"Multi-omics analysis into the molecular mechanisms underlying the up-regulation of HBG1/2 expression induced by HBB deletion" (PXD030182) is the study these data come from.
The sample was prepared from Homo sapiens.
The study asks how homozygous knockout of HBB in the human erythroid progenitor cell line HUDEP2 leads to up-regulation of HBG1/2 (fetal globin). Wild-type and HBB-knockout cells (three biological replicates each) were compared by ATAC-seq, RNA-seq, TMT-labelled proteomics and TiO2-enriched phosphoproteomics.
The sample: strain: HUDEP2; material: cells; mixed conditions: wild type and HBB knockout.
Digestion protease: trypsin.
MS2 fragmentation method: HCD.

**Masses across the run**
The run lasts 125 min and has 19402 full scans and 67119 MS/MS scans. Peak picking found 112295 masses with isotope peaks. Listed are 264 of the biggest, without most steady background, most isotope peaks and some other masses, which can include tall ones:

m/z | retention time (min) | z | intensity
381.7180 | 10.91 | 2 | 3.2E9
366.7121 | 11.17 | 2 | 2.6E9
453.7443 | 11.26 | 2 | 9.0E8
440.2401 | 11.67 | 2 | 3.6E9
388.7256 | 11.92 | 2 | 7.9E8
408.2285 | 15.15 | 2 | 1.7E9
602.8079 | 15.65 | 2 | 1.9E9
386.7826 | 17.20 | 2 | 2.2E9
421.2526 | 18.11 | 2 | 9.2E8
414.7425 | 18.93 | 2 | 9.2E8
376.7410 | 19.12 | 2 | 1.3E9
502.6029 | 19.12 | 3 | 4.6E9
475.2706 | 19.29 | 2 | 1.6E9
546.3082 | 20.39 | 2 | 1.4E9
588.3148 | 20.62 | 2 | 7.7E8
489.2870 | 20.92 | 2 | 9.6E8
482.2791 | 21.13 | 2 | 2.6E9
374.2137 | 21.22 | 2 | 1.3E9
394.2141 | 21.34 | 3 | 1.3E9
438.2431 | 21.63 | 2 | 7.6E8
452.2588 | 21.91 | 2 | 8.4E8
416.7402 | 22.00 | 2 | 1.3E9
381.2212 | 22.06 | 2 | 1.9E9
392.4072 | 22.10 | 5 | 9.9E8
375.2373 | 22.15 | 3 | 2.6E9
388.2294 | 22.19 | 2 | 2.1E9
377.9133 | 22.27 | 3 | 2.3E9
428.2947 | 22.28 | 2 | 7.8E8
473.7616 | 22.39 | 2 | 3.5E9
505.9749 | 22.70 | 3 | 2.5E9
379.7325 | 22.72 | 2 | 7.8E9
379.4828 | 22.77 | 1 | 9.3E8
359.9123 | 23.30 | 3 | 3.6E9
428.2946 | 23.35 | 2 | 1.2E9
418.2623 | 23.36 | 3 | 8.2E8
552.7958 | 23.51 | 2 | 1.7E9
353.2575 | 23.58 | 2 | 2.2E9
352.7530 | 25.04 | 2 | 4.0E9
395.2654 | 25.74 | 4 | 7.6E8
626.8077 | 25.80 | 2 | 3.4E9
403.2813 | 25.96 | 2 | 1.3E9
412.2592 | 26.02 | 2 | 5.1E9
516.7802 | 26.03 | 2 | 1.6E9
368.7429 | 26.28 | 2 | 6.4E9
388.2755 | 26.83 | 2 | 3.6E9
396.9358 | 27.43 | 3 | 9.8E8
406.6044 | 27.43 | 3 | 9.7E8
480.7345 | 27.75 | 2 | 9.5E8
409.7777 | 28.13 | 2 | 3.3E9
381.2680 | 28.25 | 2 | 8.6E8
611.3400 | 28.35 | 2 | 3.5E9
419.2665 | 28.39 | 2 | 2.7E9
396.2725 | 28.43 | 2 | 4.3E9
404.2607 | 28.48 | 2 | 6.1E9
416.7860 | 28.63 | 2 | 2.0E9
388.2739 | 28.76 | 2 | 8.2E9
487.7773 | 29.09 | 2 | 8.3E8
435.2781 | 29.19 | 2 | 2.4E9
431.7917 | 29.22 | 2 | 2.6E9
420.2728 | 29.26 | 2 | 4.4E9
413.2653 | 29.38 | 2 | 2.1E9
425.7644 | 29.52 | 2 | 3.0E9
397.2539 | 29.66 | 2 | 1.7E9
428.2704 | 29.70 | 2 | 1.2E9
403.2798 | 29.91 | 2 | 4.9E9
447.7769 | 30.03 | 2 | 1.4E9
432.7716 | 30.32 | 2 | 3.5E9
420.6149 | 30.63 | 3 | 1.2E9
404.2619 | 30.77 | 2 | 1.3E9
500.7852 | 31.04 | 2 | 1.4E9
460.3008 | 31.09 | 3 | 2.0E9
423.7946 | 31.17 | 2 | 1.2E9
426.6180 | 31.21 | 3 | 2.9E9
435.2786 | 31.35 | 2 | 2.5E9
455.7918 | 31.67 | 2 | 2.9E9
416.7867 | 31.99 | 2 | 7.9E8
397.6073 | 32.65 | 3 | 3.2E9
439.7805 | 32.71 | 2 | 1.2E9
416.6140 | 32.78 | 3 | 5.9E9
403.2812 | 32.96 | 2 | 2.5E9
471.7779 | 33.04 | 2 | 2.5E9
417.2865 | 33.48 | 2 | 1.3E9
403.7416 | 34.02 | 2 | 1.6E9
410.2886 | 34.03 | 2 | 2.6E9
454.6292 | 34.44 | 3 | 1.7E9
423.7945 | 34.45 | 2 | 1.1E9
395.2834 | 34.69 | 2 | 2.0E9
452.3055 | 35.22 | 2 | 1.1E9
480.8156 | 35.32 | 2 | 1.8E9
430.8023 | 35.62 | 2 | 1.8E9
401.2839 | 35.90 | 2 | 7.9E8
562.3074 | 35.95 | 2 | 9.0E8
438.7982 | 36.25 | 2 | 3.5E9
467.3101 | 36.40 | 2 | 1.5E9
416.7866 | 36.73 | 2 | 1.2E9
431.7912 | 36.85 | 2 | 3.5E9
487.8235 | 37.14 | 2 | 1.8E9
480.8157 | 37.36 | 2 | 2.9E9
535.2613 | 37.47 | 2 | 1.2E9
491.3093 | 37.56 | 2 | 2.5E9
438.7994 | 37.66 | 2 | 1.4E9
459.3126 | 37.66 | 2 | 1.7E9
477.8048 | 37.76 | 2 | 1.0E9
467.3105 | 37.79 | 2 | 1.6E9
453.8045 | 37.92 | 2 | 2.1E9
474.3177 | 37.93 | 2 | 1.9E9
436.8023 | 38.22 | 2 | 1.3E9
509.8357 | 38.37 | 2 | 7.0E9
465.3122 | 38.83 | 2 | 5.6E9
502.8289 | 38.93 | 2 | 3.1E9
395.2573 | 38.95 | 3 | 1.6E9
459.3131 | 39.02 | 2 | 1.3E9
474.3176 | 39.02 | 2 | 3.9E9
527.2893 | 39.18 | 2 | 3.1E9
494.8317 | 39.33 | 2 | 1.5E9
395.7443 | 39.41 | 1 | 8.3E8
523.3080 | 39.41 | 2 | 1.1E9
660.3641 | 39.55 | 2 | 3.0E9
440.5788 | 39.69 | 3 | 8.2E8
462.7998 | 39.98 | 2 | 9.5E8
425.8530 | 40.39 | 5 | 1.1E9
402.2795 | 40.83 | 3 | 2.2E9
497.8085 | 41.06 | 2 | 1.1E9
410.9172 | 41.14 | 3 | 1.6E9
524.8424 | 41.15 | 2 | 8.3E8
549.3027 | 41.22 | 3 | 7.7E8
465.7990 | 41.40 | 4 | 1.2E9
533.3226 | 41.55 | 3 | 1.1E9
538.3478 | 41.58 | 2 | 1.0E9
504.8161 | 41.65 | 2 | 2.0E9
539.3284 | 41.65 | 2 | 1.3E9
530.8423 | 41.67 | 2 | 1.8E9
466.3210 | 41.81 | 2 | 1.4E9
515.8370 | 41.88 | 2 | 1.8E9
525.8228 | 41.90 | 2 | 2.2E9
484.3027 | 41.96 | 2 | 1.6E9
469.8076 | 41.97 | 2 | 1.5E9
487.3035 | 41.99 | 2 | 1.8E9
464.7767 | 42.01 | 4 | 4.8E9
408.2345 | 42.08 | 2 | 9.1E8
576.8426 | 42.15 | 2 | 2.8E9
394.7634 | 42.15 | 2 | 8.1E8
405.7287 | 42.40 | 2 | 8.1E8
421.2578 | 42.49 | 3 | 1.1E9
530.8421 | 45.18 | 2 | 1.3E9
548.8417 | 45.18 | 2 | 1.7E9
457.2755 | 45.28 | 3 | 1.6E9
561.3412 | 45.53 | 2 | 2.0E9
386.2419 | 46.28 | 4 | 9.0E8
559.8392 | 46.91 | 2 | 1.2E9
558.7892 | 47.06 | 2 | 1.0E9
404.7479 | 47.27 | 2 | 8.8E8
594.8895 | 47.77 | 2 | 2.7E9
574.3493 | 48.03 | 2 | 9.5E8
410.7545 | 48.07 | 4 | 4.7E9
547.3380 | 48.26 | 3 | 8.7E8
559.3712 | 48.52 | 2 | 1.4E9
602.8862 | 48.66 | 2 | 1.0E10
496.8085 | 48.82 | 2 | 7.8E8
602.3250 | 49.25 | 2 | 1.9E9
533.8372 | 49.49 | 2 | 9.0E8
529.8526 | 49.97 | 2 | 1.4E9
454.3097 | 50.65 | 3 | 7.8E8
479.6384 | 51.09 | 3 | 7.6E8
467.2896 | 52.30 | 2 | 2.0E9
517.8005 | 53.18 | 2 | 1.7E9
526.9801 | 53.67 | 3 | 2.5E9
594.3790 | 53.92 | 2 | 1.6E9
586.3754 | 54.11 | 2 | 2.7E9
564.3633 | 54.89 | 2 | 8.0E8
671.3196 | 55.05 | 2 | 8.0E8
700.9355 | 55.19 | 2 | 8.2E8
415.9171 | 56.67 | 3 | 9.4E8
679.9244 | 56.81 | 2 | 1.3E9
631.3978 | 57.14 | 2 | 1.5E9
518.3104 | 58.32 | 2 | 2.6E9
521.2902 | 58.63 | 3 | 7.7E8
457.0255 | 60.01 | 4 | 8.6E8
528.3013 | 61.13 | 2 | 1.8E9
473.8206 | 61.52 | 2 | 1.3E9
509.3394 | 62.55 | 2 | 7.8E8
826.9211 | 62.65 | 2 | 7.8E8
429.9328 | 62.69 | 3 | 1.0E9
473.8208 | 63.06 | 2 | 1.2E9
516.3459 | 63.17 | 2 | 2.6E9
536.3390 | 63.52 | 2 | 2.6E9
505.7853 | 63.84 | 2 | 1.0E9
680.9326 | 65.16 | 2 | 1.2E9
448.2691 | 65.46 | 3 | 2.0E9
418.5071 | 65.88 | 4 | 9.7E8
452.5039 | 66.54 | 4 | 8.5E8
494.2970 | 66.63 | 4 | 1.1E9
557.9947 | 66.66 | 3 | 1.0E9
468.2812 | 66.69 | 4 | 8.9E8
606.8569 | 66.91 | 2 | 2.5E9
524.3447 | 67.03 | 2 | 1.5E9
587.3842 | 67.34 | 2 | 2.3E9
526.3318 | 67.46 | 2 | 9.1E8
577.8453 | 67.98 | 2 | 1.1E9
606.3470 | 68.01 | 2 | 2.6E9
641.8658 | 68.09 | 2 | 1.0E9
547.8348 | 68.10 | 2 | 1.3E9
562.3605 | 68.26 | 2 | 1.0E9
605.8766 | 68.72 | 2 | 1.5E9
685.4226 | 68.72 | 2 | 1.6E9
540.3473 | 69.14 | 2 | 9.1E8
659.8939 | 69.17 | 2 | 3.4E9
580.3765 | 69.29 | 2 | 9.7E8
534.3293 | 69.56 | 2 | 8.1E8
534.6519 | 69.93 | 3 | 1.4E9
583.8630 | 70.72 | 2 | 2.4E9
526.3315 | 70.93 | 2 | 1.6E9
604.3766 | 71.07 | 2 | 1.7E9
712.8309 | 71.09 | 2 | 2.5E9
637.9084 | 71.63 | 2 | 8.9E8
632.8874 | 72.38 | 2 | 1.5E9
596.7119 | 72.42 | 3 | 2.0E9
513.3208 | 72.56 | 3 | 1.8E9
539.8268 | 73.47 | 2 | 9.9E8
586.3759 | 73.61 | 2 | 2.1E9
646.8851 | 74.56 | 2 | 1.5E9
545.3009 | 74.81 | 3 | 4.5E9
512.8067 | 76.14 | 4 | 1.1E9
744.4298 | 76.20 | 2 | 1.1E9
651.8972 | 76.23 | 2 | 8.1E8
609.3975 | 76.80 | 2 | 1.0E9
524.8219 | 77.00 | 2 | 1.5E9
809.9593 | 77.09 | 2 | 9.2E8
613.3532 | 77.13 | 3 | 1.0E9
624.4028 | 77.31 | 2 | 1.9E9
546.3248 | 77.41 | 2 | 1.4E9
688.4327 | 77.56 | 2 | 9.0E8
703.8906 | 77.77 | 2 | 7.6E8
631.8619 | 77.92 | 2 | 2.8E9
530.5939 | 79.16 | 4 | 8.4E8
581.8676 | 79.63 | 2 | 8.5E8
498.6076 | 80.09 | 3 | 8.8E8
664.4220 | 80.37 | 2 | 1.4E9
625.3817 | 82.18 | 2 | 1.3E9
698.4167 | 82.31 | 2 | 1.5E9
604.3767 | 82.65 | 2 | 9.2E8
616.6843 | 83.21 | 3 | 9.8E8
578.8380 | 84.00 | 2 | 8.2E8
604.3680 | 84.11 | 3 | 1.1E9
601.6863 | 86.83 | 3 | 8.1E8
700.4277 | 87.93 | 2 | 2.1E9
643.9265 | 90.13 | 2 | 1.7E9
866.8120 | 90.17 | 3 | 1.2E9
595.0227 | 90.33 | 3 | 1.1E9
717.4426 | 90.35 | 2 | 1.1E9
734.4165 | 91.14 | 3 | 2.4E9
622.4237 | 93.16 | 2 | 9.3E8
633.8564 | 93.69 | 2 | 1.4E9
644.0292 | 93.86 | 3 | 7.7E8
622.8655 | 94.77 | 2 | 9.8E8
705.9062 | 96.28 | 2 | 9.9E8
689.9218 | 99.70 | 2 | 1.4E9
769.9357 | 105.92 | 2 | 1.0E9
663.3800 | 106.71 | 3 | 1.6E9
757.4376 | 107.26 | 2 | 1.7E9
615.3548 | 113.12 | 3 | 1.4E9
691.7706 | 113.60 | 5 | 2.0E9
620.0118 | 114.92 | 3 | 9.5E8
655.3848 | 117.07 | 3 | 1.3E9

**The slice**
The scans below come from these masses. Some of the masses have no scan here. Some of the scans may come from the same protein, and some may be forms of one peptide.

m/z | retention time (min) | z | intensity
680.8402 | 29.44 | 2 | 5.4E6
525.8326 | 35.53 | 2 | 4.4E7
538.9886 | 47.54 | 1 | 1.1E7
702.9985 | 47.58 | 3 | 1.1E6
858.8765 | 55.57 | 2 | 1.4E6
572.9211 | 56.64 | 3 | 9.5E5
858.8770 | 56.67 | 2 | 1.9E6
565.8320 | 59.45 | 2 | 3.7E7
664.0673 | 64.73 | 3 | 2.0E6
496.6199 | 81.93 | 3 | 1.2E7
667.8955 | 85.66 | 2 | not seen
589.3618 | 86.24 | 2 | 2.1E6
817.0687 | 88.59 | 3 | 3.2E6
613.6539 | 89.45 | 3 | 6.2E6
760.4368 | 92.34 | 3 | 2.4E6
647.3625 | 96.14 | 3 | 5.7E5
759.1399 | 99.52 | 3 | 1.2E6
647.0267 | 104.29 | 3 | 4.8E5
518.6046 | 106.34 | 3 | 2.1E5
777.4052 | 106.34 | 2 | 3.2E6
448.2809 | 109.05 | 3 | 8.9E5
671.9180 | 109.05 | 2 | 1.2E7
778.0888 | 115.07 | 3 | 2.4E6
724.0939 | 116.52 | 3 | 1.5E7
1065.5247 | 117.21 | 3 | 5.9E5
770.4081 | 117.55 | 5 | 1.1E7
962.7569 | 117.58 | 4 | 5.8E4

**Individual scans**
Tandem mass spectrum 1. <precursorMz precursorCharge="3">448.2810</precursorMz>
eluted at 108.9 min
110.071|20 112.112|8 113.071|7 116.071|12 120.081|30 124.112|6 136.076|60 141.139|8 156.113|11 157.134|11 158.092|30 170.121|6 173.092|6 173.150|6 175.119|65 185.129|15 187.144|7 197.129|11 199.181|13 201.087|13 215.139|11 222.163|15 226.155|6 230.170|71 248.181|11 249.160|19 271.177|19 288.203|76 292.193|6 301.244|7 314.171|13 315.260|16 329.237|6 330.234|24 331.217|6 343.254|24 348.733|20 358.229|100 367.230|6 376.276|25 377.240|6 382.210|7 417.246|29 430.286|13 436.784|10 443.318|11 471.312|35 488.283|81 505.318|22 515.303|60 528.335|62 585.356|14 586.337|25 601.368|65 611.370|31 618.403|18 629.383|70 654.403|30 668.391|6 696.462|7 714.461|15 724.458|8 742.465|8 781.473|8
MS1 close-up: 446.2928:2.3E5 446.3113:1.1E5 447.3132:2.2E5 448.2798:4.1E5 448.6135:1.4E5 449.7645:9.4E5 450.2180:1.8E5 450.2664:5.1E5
Candidate peptides:
#1 [+229.1629]-QIGTLLAELR, probability 0.99
Peak annotations:
ion	m/z
internal-LA-CO	157.13
y1-NH3	158.09
internal-AE-CO	173.09
y1	175.12
internal-LA	185.13
internal-TL-CO	187.14
internal-TL-H2O	197.13
internal-AE	201.09
internal-TL	215.14
tag ion	230.17
y2-NH3	271.18
y2	288.20
internal-LAE	314.17
a1	330.23
b1	358.23
y3	417.25
a2	443.32
b2	471.31
y4	488.28
b3	528.34
y5	601.37
b4-H2O	611.37
b4	629.38
b5-H2O	724.46
b5	742.47

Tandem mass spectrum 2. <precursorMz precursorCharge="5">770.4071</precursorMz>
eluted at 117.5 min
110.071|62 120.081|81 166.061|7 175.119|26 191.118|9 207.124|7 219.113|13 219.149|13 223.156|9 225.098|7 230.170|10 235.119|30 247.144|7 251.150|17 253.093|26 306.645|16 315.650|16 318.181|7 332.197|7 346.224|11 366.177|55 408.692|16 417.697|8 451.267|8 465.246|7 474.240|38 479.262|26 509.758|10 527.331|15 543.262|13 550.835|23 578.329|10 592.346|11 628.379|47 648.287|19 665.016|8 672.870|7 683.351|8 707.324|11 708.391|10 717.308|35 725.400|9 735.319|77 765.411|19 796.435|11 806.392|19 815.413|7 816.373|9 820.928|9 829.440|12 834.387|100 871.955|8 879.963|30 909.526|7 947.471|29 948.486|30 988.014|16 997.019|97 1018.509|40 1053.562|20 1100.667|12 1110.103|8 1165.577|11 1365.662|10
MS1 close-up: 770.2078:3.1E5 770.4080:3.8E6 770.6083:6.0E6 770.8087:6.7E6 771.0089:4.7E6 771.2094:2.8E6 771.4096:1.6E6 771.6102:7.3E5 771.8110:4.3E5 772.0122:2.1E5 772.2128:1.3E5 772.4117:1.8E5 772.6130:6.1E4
Candidate peptides:
#1 [+229.1629]-EDC[+71.0371]SVLAFVLDHLLPHTQNAEDK[+229.1629]DTPALAR, probability 0.90
Peak annotations:
ion	m/z
Imm-H	110.07
Imm-F	120.08
y1	175.12
internal-AF-CO	191.12
internal-PH-CO	207.12
internal-AF	219.11
internal-FV-CO	219.15
internal-HL-CO	223.16
internal-DH-CO	225.10
tag ion	230.17
internal-PH	235.12
internal-FV	247.14
internal-HL	251.15
internal-DH	253.09
internal-AFV	318.18
internal-LAF	332.20
internal-LDH	366.18
internal-VLDH	465.25
b2	474.24
internal-LDHL	479.26
y5	527.33
y8++	550.84
y6	628.38
b3	648.29
y16+++	665.02
y10++	672.87
a4	707.32
y11++	708.39
b4-H2O	717.31
y7-H2O	725.40
b4	735.32
y12++	765.41
a5	806.39
b12++	815.41
b5-H2O	816.37
y13-NH3++	820.93
y13++	829.44
b5	834.39
b13++	871.96
y14++	879.96
b6	947.47
y15++	948.49
y16-H2O++	988.01
y16++	997.02
b7	1018.51
y17++	1053.56
y8	1100.67
y18++	1110.10
b8	1165.58

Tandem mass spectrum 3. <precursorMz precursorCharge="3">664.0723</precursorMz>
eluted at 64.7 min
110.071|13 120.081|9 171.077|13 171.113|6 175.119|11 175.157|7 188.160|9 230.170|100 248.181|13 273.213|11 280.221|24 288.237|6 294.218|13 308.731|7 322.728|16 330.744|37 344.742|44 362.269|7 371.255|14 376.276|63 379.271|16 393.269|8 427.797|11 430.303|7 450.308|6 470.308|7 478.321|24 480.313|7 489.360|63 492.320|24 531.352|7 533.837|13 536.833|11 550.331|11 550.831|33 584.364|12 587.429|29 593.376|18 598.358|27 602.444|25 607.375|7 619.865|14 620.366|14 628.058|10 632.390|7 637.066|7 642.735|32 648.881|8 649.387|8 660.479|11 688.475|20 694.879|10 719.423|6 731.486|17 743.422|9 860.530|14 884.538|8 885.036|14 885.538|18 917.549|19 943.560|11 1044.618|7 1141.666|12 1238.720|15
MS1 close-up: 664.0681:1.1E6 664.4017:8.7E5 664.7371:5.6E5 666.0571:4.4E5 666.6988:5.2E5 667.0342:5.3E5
Candidate peptides:
#1 [+229.1629]-K[+229.1629]TPPTM[+15.9949]EEILK[+229.1629], probability 0.90
Peak annotations:
ion	m/z
tag ion	230.17
b1++	294.22
b2++	344.74
y1	376.28
b3++	393.27
y2	489.36
b5++	492.32
b1	587.43
y3	602.44
precursor-CH4SO+++	642.74
a2	660.48
b2	688.48
b8++	694.88
y4	731.49
y5	860.53
y7-CH4SO	1044.62
y8-CH4SO	1141.67
y9-CH4SO	1238.72

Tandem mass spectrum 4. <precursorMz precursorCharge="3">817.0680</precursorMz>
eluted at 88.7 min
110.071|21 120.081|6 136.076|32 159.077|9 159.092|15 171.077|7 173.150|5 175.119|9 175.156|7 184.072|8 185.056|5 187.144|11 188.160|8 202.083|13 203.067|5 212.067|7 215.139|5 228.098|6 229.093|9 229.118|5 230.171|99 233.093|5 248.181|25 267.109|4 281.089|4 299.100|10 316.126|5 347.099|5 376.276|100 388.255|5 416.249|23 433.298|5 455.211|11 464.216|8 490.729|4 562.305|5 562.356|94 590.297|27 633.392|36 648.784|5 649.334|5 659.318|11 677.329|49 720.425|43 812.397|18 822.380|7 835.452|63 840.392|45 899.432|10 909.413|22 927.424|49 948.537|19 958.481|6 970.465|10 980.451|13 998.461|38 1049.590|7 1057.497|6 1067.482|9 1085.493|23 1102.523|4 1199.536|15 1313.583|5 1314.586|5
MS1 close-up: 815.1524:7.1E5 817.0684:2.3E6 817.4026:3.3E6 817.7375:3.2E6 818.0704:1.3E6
Candidate peptides:
#1 [+229.1629]-WC[+71.0371]SYSASNNSTIDSAWK[+229.1629], probability 0.90
Peak annotations:
ion	m/z
Imm-Y	136.08
internal-SA	159.08
Imm-W	159.09
internal-SN-H2O	184.07
internal-DS-H2O	185.06
internal-TI-CO	187.14
internal-SN	202.08
internal-DS	203.07
internal-TI	215.14
internal-NN	229.09
internal-ID	229.12
tag ion	230.17
internal-SNN	316.13
y1	376.28
a1	388.26
b1	416.25
a2	562.31
y2	562.36
b2	590.30
y3	633.39
a3	649.33
b3-H2O	659.32
b3	677.33
y4	720.43
a4	812.40
b4-H2O	822.38
y5	835.45
b4	840.39
a5	899.43
b5-H2O	909.41
b5	927.42
y6	948.54
a6	970.47
b6-H2O	980.45
b6	998.46
y7	1049.59
a7	1057.50
b7-H2O	1067.48
b7	1085.49
b8	1199.54
b9	1313.58
b9 iso1	1314.59

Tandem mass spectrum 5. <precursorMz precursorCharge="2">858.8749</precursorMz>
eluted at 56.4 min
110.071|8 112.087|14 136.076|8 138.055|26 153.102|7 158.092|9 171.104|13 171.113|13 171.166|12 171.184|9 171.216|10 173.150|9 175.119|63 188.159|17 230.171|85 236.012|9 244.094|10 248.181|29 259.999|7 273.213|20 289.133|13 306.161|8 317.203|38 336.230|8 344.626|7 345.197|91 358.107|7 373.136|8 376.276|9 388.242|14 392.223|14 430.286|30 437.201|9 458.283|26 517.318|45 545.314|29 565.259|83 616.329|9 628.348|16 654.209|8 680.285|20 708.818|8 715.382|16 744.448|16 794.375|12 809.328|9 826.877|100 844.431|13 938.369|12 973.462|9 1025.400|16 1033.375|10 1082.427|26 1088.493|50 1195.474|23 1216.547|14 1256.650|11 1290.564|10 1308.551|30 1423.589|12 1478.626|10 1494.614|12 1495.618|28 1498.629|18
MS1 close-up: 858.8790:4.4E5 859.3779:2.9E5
Candidate peptides:
#1 [+229.1629]-DLSM[+15.9949]SEEDQMMR, probability 0.99
Peak annotations:
ion	m/z
Imm-R-NH3	112.09
y1-NH3	158.09
y1	175.12
tag ion	230.17
y2-NH3	289.13
y2	306.16
a1	317.20
b1	345.20
internal-EDQ	373.14
a2	430.29
y3	437.20
b2	458.28
a3	517.32
b3	545.31
y4	565.26
b4-CH4SO	628.35
y5	680.29
b5-CH4SO	715.38
y6	809.33
precursor-CH4SO++	826.88
b6-CH4SO	844.43
y7	938.37
b7-CH4SO	973.46
y8	1025.40
b8-CH4SO	1088.49
y10-CH4SO	1195.47
b9-CH4SO	1216.55
y11-CH4SO	1308.55
b11-CH4SO	1478.63

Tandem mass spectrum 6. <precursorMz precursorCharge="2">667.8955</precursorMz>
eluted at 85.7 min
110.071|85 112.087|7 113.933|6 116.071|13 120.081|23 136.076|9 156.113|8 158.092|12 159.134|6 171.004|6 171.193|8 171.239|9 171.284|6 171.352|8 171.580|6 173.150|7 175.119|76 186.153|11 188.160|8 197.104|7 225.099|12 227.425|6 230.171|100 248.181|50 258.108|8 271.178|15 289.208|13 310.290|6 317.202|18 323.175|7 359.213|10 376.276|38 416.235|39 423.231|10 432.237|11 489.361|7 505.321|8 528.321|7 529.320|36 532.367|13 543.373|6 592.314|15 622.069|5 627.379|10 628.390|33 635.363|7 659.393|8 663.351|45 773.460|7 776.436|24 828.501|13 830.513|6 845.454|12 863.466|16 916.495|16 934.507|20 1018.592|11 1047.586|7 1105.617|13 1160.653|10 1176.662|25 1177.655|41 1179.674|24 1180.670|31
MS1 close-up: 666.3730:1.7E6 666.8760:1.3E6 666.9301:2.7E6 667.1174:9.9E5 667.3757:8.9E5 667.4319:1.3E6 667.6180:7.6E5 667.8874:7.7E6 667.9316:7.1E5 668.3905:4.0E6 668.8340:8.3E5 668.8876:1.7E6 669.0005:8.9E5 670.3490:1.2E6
Candidate peptides:
#1 [+229.1629]-SSTSALSAILR, probability 0.99
Peak annotations:
ion	m/z
Imm-R-NH3	112.09
y1-NH3	158.09
y1	175.12
tag ion	230.17
y2-NH3	271.18
a1	289.21
b1	317.20
b4	592.31
b5	663.35
b6	776.44
y8	830.51
b7-H2O	845.45
b7	863.47
b8-H2O	916.50
b8	934.51
y10	1018.59
b9	1047.59

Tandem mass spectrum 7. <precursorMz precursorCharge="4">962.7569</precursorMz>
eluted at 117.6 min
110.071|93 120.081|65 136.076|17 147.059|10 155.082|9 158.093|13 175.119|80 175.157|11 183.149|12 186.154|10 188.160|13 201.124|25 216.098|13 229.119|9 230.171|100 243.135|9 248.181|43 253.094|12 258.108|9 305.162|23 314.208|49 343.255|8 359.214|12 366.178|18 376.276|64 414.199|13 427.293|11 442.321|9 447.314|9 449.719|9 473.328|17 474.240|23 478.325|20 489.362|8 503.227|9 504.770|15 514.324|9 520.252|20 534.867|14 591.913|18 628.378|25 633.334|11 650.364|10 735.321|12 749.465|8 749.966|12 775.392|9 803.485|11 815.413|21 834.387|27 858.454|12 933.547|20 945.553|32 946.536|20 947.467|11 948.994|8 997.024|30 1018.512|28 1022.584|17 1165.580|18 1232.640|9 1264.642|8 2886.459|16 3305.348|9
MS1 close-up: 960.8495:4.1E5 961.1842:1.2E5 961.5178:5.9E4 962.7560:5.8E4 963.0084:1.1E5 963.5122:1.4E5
The same neutral mass as scan 2, in a different charge state and at about the same time. The peaks in common include that scan's b5, b6, b7, b8, b12++, y1, y6 and y16++.
Candidate peptides:
#1 [+229.1629]-EDC[+71.0371]SVLAFVLDHLLPHTQNAEDK[+229.1629]DTPALAR, probability 0.90
Peak annotations:
ion	m/z
Imm-H	110.07
Imm-F	120.08
y1-NH3	158.09
y1	175.12
tag ion	230.17
b1	359.21
internal-LDH	366.18
b2	474.24
y6	628.38
b4	735.32
b12++	815.41
b5	834.39
b6	947.47
y16++	997.02
b7	1018.51
b8	1165.58
b9	1264.64

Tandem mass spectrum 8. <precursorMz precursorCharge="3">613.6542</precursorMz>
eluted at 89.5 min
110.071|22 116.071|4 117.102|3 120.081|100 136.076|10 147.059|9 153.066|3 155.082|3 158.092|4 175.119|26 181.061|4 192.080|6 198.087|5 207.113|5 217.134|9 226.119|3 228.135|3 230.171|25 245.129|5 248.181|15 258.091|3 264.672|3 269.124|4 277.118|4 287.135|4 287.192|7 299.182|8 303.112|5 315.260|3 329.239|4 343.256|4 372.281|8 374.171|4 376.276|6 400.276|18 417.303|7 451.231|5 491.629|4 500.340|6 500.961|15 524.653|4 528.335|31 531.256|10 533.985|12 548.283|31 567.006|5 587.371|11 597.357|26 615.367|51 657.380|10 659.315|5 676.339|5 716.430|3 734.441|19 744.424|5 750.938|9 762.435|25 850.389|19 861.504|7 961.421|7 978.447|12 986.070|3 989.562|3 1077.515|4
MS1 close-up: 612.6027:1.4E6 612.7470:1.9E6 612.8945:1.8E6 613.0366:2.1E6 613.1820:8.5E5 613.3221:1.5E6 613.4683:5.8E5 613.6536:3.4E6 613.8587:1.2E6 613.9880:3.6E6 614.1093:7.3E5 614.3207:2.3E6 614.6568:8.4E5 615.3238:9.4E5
Candidate peptides:
#1 [+229.1629]-GLQSFVQC[+71.0371]QPFER, probability 0.90
Peak annotations:
ion	m/z
Imm-F	120.08
y1-NH3	158.09
y1	175.12
internal-PF-CO	217.13
y3++	226.12
internal-VQ	228.14
tag ion	230.17
internal-PF	245.13
internal-FE	277.12
y2-NH3	287.14
b1	287.19
internal-QC[+71.0371]	303.11
a2	372.28
internal-PFE	374.17
b2	400.28
y3	451.23
a3	500.34
b3	528.34
y4-NH3	531.26
y4	548.28
a4	587.37
b4-H2O	597.36
b4	615.37
y5-NH3	659.32
y5	676.34
a5	734.44
b5-H2O	744.42
b5	762.44
y6	850.39
b6	861.50
y7-NH3	961.42
y7	978.45
b7	989.56
y8	1077.52

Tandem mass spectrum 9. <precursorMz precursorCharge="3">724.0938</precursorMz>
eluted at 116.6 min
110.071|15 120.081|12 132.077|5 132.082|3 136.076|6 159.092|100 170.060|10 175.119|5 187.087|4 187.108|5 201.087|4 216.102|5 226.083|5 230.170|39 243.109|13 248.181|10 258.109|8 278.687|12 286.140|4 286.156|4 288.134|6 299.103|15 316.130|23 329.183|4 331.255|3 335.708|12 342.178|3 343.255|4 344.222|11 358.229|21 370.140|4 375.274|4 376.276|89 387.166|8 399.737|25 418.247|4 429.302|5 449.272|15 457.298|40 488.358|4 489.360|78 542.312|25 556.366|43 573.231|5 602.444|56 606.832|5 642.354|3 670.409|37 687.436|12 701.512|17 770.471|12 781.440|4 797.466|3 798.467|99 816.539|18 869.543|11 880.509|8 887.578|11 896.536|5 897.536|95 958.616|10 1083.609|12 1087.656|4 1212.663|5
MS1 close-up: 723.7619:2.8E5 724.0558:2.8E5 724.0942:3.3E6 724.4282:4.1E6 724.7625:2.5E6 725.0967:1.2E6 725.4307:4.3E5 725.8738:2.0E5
Candidate peptides:
#1 [+229.1629]-QVVNQVWEAADVLIK[+229.1629], probability 0.99
Peak annotations:
ion	m/z
Imm-W	159.09
internal-EA	201.09
tag ion	230.17
internal-NQ	243.11
internal-AAD	258.11
internal-ADV	286.14
internal-VW	286.16
internal-WE-CO	288.13
internal-WE	316.13
internal-VNQ	342.18
b1	358.23
y1	376.28
internal-WEA	387.17
a2	429.30
b2	457.30
y2	489.36
b3	556.37
y3	602.44
b4	670.41
y4	701.51
a5	770.47
b5-NH3	781.44
b5	798.47
y5	816.54
a6	869.54
b6-NH3	880.51
y6	887.58
b6	897.54
y7	958.62
b7	1083.61
y8	1087.66
b8	1212.66

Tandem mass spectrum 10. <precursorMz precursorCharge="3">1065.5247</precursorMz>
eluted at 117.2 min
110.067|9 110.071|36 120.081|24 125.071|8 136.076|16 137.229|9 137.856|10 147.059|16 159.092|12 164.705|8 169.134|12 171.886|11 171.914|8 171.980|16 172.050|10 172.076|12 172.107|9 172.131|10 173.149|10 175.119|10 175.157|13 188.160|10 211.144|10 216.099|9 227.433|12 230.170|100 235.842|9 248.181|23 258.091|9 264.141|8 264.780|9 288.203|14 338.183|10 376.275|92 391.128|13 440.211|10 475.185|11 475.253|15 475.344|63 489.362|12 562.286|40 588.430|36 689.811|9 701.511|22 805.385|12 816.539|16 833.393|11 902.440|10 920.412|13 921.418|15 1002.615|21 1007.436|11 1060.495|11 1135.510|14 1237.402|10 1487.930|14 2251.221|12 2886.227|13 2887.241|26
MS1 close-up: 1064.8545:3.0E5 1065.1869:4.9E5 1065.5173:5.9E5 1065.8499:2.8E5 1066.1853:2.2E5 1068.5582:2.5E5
Candidate peptides:
#1 [+229.1629]-AC[+71.0371]SPC[+71.0371]SSQSSSSGIC[+71.0371]TDFWDLLVK[+229.1629] via the M+2 peak, probability 0.90
Peak annotations:
ion	m/z
Imm-F	120.08
Imm-W	159.09
tag ion	230.17
y1	376.28
internal-C[+71.0371]TD	391.13
b2	475.25
y2	475.34
b3	562.29
y3	588.43
y4	701.51
a5	805.39
y5	816.54
b5	833.39
b6	920.41
b6 iso1	921.42
y6	1002.62
b7	1007.44
b8	1135.51

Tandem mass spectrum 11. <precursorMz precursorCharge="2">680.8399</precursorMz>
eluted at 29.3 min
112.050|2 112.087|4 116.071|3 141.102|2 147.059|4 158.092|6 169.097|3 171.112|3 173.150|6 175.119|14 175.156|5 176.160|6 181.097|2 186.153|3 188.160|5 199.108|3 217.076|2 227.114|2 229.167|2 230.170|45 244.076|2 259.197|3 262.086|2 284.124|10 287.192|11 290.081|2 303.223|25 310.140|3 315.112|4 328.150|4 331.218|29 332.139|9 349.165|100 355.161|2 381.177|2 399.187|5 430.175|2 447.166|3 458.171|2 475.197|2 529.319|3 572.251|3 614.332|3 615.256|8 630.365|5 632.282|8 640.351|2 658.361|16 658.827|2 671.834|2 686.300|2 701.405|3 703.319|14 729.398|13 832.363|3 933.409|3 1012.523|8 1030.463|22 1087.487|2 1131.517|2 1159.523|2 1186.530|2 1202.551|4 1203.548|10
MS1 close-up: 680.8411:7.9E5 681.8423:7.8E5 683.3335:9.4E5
Candidate peptides:
#1 [+229.1629]-TPTEAPADC[+71.0371]R, probability 0.90
Peak annotations:
ion	m/z
Imm-R-NH3	112.09
internal-AP-CO	141.10
y1-NH3	158.09
internal-AP	169.10
internal-PT-CO	171.11
y1	175.12
internal-PT-H2O	181.10
internal-PT	199.11
tag ion	230.17
internal-DC[+71.0371]-CO	262.09
internal-PAD	284.12
internal-DC[+71.0371]	290.08
a1	303.22
internal-PTE-H2O	310.14
internal-PTE	328.15
b1	331.22
y2-NH3	332.14
y2	349.17
internal-APAD	355.16
internal-PTEA	399.19
y3-NH3	447.17
internal-PADC[+71.0371]	458.17
b3	529.32
y5-NH3	615.26
a4	630.37
y5	632.28
b4-H2O	640.35
b4	658.36
precursor-H2O++	671.83
y6-NH3	686.30
a5	701.41
y6	703.32
b5	729.40
y7	832.36
y8	933.41
b8	1012.52
y9	1030.46

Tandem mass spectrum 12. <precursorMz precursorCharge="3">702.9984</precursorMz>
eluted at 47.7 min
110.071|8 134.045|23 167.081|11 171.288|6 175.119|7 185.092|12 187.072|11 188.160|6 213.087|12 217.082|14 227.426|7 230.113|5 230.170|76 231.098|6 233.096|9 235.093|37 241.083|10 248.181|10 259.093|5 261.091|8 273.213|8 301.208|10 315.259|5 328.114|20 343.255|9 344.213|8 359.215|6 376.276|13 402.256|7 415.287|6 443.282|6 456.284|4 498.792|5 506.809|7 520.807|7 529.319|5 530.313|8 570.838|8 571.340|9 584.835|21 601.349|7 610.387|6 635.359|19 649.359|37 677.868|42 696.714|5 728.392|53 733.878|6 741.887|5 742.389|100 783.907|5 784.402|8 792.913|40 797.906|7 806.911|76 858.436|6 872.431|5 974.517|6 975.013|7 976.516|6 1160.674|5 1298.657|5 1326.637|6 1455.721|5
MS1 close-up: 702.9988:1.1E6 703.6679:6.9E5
Candidate peptides:
#1 [+229.1629]-IQRPNTTQEGEEMETD, probability 0.99
Peak annotations:
ion	m/z
y1	134.05
internal-EG	187.07
internal-ET-H2O	213.09
y2-H2O	217.08
internal-TQ	230.11
tag ion	230.17
internal-ET	231.10
internal-EM-CO	233.10
y2	235.09
internal-EE-H2O	241.08
internal-EE	259.09
internal-EM	261.09
a1	315.26
b1	343.26
b7++	520.81
b8++	584.84
b3-NH3	610.39
b9++	649.36
b10++	677.87
b11-NH3++	733.88
b11++	742.39
b12-H2O++	797.91
b12++	806.91
b13++	872.43

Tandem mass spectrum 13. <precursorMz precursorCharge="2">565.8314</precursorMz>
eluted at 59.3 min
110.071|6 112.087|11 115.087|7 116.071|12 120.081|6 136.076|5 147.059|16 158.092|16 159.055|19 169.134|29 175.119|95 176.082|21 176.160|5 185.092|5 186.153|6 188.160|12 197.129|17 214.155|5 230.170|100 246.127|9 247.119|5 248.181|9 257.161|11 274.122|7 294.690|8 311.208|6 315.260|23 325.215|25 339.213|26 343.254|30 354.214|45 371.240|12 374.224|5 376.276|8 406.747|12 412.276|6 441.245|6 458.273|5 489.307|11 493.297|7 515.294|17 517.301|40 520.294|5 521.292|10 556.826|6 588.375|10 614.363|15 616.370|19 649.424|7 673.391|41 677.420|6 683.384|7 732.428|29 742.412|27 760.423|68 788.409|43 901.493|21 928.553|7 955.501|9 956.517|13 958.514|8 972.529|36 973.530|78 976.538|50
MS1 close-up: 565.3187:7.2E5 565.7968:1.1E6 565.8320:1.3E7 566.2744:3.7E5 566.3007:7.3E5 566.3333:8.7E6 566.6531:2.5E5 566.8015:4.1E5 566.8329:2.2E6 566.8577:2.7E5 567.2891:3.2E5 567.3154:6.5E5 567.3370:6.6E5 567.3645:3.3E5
Candidate peptides:
#1 [+229.1629]-LC[+71.0371]VGSPVR, probability 0.90
Peak annotations:
ion	m/z
Imm-R-NH3	112.09
y1-NH3	158.09
internal-PV-CO	169.13
y1	175.12
internal-SP	185.09
internal-PV	197.13
tag ion	230.17
internal-C[+71.0371]V-CO	246.13
y2-NH3	257.16
internal-C[+71.0371]V	274.12
a1	315.26
b1	343.25
y3-NH3	354.21
y3	371.24
y4-NH3	441.25
y4	458.27
a2	489.31
y5	515.29
b2	517.30
precursor-H2O++	556.83
a3	588.38
y6	614.36
b3	616.37
b4	673.39
a5	732.43
b5-H2O	742.41
b5	760.42
y7	788.41

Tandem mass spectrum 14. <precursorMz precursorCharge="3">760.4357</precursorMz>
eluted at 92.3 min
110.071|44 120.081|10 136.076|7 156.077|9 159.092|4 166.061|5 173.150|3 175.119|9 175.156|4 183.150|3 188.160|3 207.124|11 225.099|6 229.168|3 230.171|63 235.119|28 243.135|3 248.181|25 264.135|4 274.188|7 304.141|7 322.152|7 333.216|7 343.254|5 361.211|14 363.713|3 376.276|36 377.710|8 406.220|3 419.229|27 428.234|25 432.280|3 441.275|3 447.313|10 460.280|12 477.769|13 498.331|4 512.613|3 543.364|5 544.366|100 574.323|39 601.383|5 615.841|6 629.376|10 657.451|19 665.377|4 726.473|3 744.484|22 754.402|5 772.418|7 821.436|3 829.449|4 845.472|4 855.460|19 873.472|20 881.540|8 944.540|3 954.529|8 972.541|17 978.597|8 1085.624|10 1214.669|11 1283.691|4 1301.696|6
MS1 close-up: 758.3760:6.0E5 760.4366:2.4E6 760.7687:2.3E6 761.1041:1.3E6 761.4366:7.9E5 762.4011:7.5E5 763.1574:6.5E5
Candidate peptides:
#1 [+229.1629]-MVNPTTVLESPHSLPAK[+229.1629], probability 0.99
Peak annotations:
ion	m/z
Imm-H	110.07
internal-PH-CO	207.12
internal-HS	225.10
tag ion	230.17
internal-PH	235.12
internal-LE	243.14
internal-SPH-H2O	304.14
internal-SPH	322.15
a1	333.22
b1	361.21
y1	376.28
y6++	441.28
y2	447.31
b2	460.28
y3	544.37
b3	574.32
y4	657.45
y5-H2O	726.47
y5	744.48
b5	772.42
a6	845.47
b6-H2O	855.46
b6	873.47
y6	881.54
a7	944.54
b7-H2O	954.53
b7	972.54
y7	978.60
b8	1085.62
b9	1214.67
b10-H2O	1283.69
b10	1301.70

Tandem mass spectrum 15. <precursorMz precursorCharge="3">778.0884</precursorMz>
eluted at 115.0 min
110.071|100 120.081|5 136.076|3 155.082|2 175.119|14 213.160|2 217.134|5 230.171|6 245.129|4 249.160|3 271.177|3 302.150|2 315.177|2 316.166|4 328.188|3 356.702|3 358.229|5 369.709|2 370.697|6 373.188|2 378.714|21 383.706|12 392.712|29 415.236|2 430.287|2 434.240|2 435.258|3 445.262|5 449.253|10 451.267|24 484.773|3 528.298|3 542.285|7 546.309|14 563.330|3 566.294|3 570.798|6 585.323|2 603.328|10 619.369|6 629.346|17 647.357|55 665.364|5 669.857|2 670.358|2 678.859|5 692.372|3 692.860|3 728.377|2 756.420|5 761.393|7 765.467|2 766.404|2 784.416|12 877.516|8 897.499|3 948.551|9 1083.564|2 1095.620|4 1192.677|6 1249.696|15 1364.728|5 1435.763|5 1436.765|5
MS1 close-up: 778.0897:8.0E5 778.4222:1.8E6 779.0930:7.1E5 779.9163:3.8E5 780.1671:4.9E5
Candidate peptides:
#1 [+229.1629]-QSTTHLADGPFAVLVDYIR, probability 0.99
Peak annotations:
ion	m/z
Imm-H	110.07
Imm-F	120.08
Imm-Y	136.08
internal-GP	155.08
y1	175.12
internal-VL	213.16
internal-PF-CO	217.13
tag ion	230.17
internal-PF	245.13
y2-NH3	271.18
internal-GPF	302.15
internal-PFA	316.17
internal-LVD	328.19
b1	358.23
internal-GPFA	373.19
b5-H2O++	383.71
b5++	392.71
internal-PFAV	415.24
y3-NH3	434.24
b2	445.26
b6++	449.25
y3	451.27
b7++	484.77
b3-H2O	528.30
b8++	542.29
b3	546.31
y4	566.29
b9++	570.80
b4-H2O	629.35
b4	647.36
y5	665.36
b11++	692.86
b12++	728.38
a5	756.42
b5-H2O	766.40
b5	784.42
y7	877.52
b6	897.50
y8	948.55
b8	1083.56
y9	1095.62
y10	1192.68
y11	1249.70
y12	1364.73
y13	1435.76
y13 iso1	1436.77

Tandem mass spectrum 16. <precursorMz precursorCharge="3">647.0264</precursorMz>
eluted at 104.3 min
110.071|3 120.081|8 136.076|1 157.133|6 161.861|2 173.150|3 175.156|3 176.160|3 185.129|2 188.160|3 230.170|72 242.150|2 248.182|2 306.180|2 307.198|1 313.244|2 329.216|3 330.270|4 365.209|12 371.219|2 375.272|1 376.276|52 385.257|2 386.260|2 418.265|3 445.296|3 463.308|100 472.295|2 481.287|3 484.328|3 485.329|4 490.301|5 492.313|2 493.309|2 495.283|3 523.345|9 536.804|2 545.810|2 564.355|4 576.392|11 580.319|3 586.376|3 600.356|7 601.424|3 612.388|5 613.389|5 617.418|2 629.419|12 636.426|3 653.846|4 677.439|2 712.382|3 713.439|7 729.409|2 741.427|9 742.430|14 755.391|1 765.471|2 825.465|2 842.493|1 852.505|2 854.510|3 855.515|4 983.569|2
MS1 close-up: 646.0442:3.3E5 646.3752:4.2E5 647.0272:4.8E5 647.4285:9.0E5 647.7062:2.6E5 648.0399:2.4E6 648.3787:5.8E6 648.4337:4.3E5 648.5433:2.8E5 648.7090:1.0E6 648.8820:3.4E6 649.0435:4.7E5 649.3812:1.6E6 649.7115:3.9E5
Candidate peptides:
#1 [+229.1629]-ELQLPSMSM[+15.9949]LTSK[+229.1629], probability 0.40
#2 [+229.1629]-ELQLPSM[+15.9949]SMLTSK[+229.1629], probability 0.30
#3 other, probability 0.30
Peak annotations, taking the likeliest candidate:
ion	m/z
tag ion	230.17
y1	376.28
y2-H2O	445.30
y2	463.31
b2	472.30
y3	564.36
b3	600.36
y4	677.44
b4	713.44

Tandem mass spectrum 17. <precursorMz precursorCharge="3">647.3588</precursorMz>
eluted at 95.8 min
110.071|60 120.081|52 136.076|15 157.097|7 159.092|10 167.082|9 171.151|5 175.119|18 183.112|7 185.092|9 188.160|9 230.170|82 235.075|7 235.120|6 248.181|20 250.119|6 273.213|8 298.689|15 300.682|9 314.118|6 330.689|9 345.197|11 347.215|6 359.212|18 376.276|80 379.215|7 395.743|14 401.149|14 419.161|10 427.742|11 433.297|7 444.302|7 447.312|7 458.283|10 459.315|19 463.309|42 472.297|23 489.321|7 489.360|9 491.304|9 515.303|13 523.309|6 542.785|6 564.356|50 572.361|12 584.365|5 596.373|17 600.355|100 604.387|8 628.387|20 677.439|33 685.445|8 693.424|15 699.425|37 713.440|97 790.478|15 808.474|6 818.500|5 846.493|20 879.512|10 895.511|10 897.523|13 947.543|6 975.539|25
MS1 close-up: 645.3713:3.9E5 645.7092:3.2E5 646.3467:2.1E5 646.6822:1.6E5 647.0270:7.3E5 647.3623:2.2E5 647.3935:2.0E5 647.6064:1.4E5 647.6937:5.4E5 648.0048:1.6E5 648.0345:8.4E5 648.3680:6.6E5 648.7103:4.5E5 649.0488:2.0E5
Candidate peptides:
#1 [+229.1629]-ELQLPSM[+15.9949]SMLTSK[+229.1629] via the M+1 peak, probability 0.95
Peak annotations:
ion	m/z
internal-PS-CO	157.10
internal-PS-H2O	167.08
internal-PS	185.09
tag ion	230.17
internal-SM[+15.9949]	235.08
b1	359.21
y1	376.28
y5-H2O++	395.74
internal-PSM[+15.9949]S	419.16
a2	444.30
y2	463.31
b2	472.30
y3	564.36
a3	572.36
b3	600.36
y4	677.44
a4	685.45
b4	713.44
y5	808.47
b6-H2O	879.51
y6	895.51
b6	897.52

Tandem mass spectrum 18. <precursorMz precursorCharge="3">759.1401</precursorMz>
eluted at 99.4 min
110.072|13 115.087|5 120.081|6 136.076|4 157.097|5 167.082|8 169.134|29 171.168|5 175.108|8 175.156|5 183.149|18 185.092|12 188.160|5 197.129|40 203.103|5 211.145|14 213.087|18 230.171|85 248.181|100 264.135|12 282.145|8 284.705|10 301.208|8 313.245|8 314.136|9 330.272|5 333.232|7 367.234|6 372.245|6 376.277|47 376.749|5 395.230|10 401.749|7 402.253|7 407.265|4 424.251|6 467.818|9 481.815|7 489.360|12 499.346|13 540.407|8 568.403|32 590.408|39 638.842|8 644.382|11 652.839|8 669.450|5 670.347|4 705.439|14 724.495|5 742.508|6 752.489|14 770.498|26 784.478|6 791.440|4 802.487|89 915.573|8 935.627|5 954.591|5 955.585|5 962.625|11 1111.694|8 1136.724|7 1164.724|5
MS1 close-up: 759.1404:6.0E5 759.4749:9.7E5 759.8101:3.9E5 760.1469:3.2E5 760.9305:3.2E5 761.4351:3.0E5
Candidate peptides:
#1 TTPLK[+229.1629]PSPLPVIPDTIK[+229.1629], probability 0.99
Peak annotations:
ion	m/z
a2	175.11
b2-H2O	185.09
b2	203.10
tag ion	230.17
b3-H2O	282.15
internal-PDT	314.14
y1	376.28
b5-H2O++	376.75
b4-H2O	395.23
y5++	401.75
internal-PLPV	407.27
y2	489.36
internal-PLK[+229.1629]	568.40
y3	590.41
internal-TPLK[+229.1629]	669.45
y4	705.44
a5	742.51
b5-H2O	752.49
b5	770.50
y5-H2O	784.48
y5	802.49
y6	915.57
b7	954.59
y8	1111.69
a9	1136.72
b9	1164.72

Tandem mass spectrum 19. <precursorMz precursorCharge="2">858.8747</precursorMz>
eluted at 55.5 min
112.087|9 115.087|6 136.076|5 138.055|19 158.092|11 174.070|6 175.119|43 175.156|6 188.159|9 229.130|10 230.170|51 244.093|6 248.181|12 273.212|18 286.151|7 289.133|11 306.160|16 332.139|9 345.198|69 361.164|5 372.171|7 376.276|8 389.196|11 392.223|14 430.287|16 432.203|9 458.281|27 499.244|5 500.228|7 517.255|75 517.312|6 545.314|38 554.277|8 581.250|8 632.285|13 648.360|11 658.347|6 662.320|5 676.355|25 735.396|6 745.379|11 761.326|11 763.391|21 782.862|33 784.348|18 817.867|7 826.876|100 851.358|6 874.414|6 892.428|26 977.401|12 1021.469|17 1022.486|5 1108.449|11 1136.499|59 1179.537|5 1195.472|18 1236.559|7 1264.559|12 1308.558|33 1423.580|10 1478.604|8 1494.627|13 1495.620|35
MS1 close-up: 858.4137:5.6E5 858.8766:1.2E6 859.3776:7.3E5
Same precursor as scan 5. A modification may sit on another residue here, which would move the fragments between the two sites. Recurring here: scan 5's b1, b2, b3, y1 and y2.
Candidate peptides:
#1 [+229.1629]-DLSMSEEDQM[+15.9949]MR, probability 0.98
Peak annotations:
ion	m/z
Imm-R-NH3	112.09
y1-NH3	158.09
y1	175.12
tag ion	230.17
y2-NH3	289.13
y2	306.16
b1	345.20
y3-CH4SO	389.20
a2	430.29
b2	458.28
y4-CH4SO	517.26
b3	545.31
y4	581.25
y5-CH4SO	632.29
a4	648.36
b4-H2O	658.35
b4	676.36
a5	735.40
b5-H2O	745.38
y6-CH4SO	761.33
b5	763.39
precursor-CH4SO++	826.88
b6-H2O	874.41
b6	892.43
y8-CH4SO	977.40
b7	1021.47
b8	1136.50
y10-CH4SO	1195.47
a9	1236.56
b9	1264.56
y11-CH4SO	1308.56

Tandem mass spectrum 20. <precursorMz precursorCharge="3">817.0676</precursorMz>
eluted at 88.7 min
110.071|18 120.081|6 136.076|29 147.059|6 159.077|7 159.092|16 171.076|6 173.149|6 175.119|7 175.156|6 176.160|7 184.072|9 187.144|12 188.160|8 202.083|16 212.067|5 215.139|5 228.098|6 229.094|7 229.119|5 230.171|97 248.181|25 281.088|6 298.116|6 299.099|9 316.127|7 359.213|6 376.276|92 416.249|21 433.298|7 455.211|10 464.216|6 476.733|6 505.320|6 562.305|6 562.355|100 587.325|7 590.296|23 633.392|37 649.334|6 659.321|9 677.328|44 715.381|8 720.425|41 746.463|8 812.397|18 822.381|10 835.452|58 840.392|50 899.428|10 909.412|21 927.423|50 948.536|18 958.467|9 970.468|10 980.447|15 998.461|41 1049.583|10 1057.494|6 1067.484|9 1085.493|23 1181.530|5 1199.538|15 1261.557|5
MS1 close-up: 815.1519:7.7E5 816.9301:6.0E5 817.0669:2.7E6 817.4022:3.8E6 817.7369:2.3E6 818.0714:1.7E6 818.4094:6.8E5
The same precursor as scan 4 and at about the same time. Recurring here: scan 4's b8, y1, y2, y3, y4, y5, y6 and y7.
Candidate peptides:
#1 [+229.1629]-WC[+71.0371]SYSASNNSTIDSAWK[+229.1629], probability 0.90
Peak annotations:
ion	m/z
Imm-Y	136.08
internal-SA	159.08
Imm-W	159.09
internal-SN-H2O	184.07
internal-TI-CO	187.14
internal-SN	202.08
internal-TI	215.14
internal-NN	229.09
internal-ID	229.12
tag ion	230.17
internal-SNN-H2O	298.12
internal-SNN	316.13
y1	376.28
b1	416.25
a2	562.31
y2	562.36
b2	590.30
y3	633.39
a3	649.33
b3-H2O	659.32
b3	677.33
y4	720.43
a4	812.40
b4-H2O	822.38
y5	835.45
b4	840.39
a5	899.43
b5-H2O	909.41
b5	927.42
y6	948.54
a6	970.47
b6-H2O	980.45
b6	998.46
y7	1049.58
a7	1057.49
b7-H2O	1067.48
b7	1085.49
b8-H2O	1181.53
b8	1199.54

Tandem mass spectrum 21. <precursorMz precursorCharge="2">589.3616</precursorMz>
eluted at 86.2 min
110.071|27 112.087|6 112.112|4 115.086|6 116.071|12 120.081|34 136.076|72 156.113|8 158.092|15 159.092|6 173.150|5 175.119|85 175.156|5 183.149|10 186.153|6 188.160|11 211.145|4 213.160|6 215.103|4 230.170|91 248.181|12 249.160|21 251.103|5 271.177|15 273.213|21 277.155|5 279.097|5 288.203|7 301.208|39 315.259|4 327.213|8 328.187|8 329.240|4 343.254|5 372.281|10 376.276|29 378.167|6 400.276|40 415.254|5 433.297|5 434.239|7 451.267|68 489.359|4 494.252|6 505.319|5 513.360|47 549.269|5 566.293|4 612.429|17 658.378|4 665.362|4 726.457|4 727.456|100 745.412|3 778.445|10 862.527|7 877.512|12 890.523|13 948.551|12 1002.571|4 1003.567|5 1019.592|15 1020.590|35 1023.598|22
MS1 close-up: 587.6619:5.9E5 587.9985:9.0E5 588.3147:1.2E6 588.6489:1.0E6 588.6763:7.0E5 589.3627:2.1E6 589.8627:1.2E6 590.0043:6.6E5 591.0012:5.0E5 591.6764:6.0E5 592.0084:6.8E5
Against scan 15, this peptide measures about 1154.53 Da lighter. Recurring here: that scan's y1, y3, y4, y5 and y7.
Candidate peptides:
#1 [+229.1629]-AVLVDYIR, probability 0.99
Peak annotations:
ion	m/z
Imm-R-NH3	112.09
Imm-Y	136.08
y1-NH3	158.09
y1	175.12
internal-VL	213.16
internal-VD	215.10
tag ion	230.17
internal-YI-CO	249.16
internal-DY-CO	251.10
y2-NH3	271.18
a1	273.21
internal-YI	277.16
internal-DY	279.10
y2	288.20
b1	301.21
internal-LVD	328.19
a2	372.28
internal-VDY	378.17
b2	400.28
y3-NH3	434.24
y3	451.27
b3	513.36
y4-NH3	549.27
y4	566.29
b4	612.43
y5	665.36
b5	727.46
y6	778.45
a6	862.53
y7	877.51
b6	890.52

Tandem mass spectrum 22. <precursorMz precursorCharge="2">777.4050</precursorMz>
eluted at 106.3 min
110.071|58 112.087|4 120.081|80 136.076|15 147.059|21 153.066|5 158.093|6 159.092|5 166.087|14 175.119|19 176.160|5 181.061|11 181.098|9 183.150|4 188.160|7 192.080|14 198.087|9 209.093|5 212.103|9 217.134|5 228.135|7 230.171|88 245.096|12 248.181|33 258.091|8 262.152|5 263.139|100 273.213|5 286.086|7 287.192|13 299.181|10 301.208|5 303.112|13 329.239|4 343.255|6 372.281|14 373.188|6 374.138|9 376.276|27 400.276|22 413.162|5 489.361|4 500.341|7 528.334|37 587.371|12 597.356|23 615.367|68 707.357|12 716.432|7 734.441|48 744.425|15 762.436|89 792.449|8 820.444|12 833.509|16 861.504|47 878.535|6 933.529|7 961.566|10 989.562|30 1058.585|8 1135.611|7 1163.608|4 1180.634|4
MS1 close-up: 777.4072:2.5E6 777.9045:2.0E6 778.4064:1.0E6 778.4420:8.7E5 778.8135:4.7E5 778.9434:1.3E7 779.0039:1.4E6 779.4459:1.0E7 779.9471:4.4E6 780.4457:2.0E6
Relative to scan 8, the neutral mass is about 285.15 Da lighter. Recurring here: that scan's b1, b2, b3, b4, b5, b6 and b7. Shifted by that mass: that scan's y3 to 166.09 (y1 here), y4 to 263.14 (y2 here).
Candidate peptides:
#1 [+229.1629]-GLQSFVQC[+71.0371]QPF, probability 0.90
Peak annotations:
ion	m/z
Imm-F	120.08
y1	166.09
internal-VQ	228.14
tag ion	230.17
y2	263.14
b1	287.19
internal-QC[+71.0371]	303.11
a2	372.28
y3-H2O	373.19
b2	400.28
a3	500.34
b3	528.33
a4	587.37
b4-H2O	597.36
b4	615.37
a5	734.44
b5-H2O	744.43
b5	762.44
a6	833.51
b6	861.50
a7	961.57
b7	989.56
a8	1135.61
b8	1163.61

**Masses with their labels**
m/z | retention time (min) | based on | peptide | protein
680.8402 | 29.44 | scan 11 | [+229.1629]-TPTEAPADC[+71.0371]R | HUWE1
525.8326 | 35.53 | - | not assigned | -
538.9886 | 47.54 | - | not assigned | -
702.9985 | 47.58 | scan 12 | [+229.1629]-IQRPNTTQEGEEMETD | HUWE1
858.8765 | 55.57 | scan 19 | [+229.1629]-DLSMSEEDQM[+15.9949]MR | HUWE1
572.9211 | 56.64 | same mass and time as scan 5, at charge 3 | [+229.1629]-DLSM[+15.9949]SEEDQMMR | HUWE1
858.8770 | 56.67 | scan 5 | [+229.1629]-DLSM[+15.9949]SEEDQMMR | HUWE1
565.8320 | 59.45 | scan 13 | [+229.1629]-LC[+71.0371]VGSPVR | HUWE1
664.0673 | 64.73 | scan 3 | [+229.1629]-K[+229.1629]TPPTM[+15.9949]EEILK[+229.1629] | NDUFAF2
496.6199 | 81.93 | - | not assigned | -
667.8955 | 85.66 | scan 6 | [+229.1629]-SSTSALSAILR | HUWE1
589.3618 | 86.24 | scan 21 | [+229.1629]-AVLVDYIR | HUWE1
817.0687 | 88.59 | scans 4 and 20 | [+229.1629]-WC[+71.0371]SYSASNNSTIDSAWK[+229.1629] | HUWE1
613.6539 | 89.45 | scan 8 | [+229.1629]-GLQSFVQC[+71.0371]QPFER | HUWE1
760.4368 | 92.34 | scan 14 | [+229.1629]-MVNPTTVLESPHSLPAK[+229.1629] | HUWE1
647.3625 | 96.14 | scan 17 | [+229.1629]-ELQLPSM[+15.9949]SMLTSK[+229.1629] via the M+1 peak | HUWE1
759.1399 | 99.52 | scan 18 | TTPLK[+229.1629]PSPLPVIPDTIK[+229.1629] | HUWE1
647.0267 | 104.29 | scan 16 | [+229.1629]-ELQLPSMSM[+15.9949]LTSK[+229.1629] (only a guess) | HUWE1, if the peptide is right
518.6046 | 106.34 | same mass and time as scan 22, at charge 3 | [+229.1629]-GLQSFVQC[+71.0371]QPF | HUWE1
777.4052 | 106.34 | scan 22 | [+229.1629]-GLQSFVQC[+71.0371]QPF | HUWE1
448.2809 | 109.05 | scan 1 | [+229.1629]-QIGTLLAELR | HUWE1
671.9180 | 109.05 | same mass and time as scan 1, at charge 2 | [+229.1629]-QIGTLLAELR | HUWE1
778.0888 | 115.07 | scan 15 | [+229.1629]-QSTTHLADGPFAVLVDYIR | HUWE1
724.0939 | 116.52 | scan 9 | [+229.1629]-QVVNQVWEAADVLIK[+229.1629] | HUWE1
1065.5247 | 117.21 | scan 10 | [+229.1629]-AC[+71.0371]SPC[+71.0371]SSQSSSSGIC[+71.0371]TDFWDLLVK[+229.1629] via the M+2 peak | HUWE1
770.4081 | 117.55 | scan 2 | [+229.1629]-EDC[+71.0371]SVLAFVLDHLLPHTQNAEDK[+229.1629]DTPALAR | HUWE1
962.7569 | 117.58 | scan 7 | [+229.1629]-EDC[+71.0371]SVLAFVLDHLLPHTQNAEDK[+229.1629]DTPALAR | HUWE1

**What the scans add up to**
- Scans 1, 2, 4, 5, 6, 7, 8, 9, 10, 11, 12, 13, 14, 15, 17, 18, 19, 20, 21 and 22: 17 peptides of E3 ubiquitin-protein ligase HUWE1 (HUWE1, Q7Z6Z7). These scans cover residues 11-20, 479-494, 617-629, 1073-1080, 1209-1225, 1366-1377, 1483-1497, 1627-1643, 1927-1943, 2104-2133, 3116-3126, 3371-3394, 3637-3646, 3704-3716 and 3972-3990 of its 4374 residues. Scan 16 may belong here too.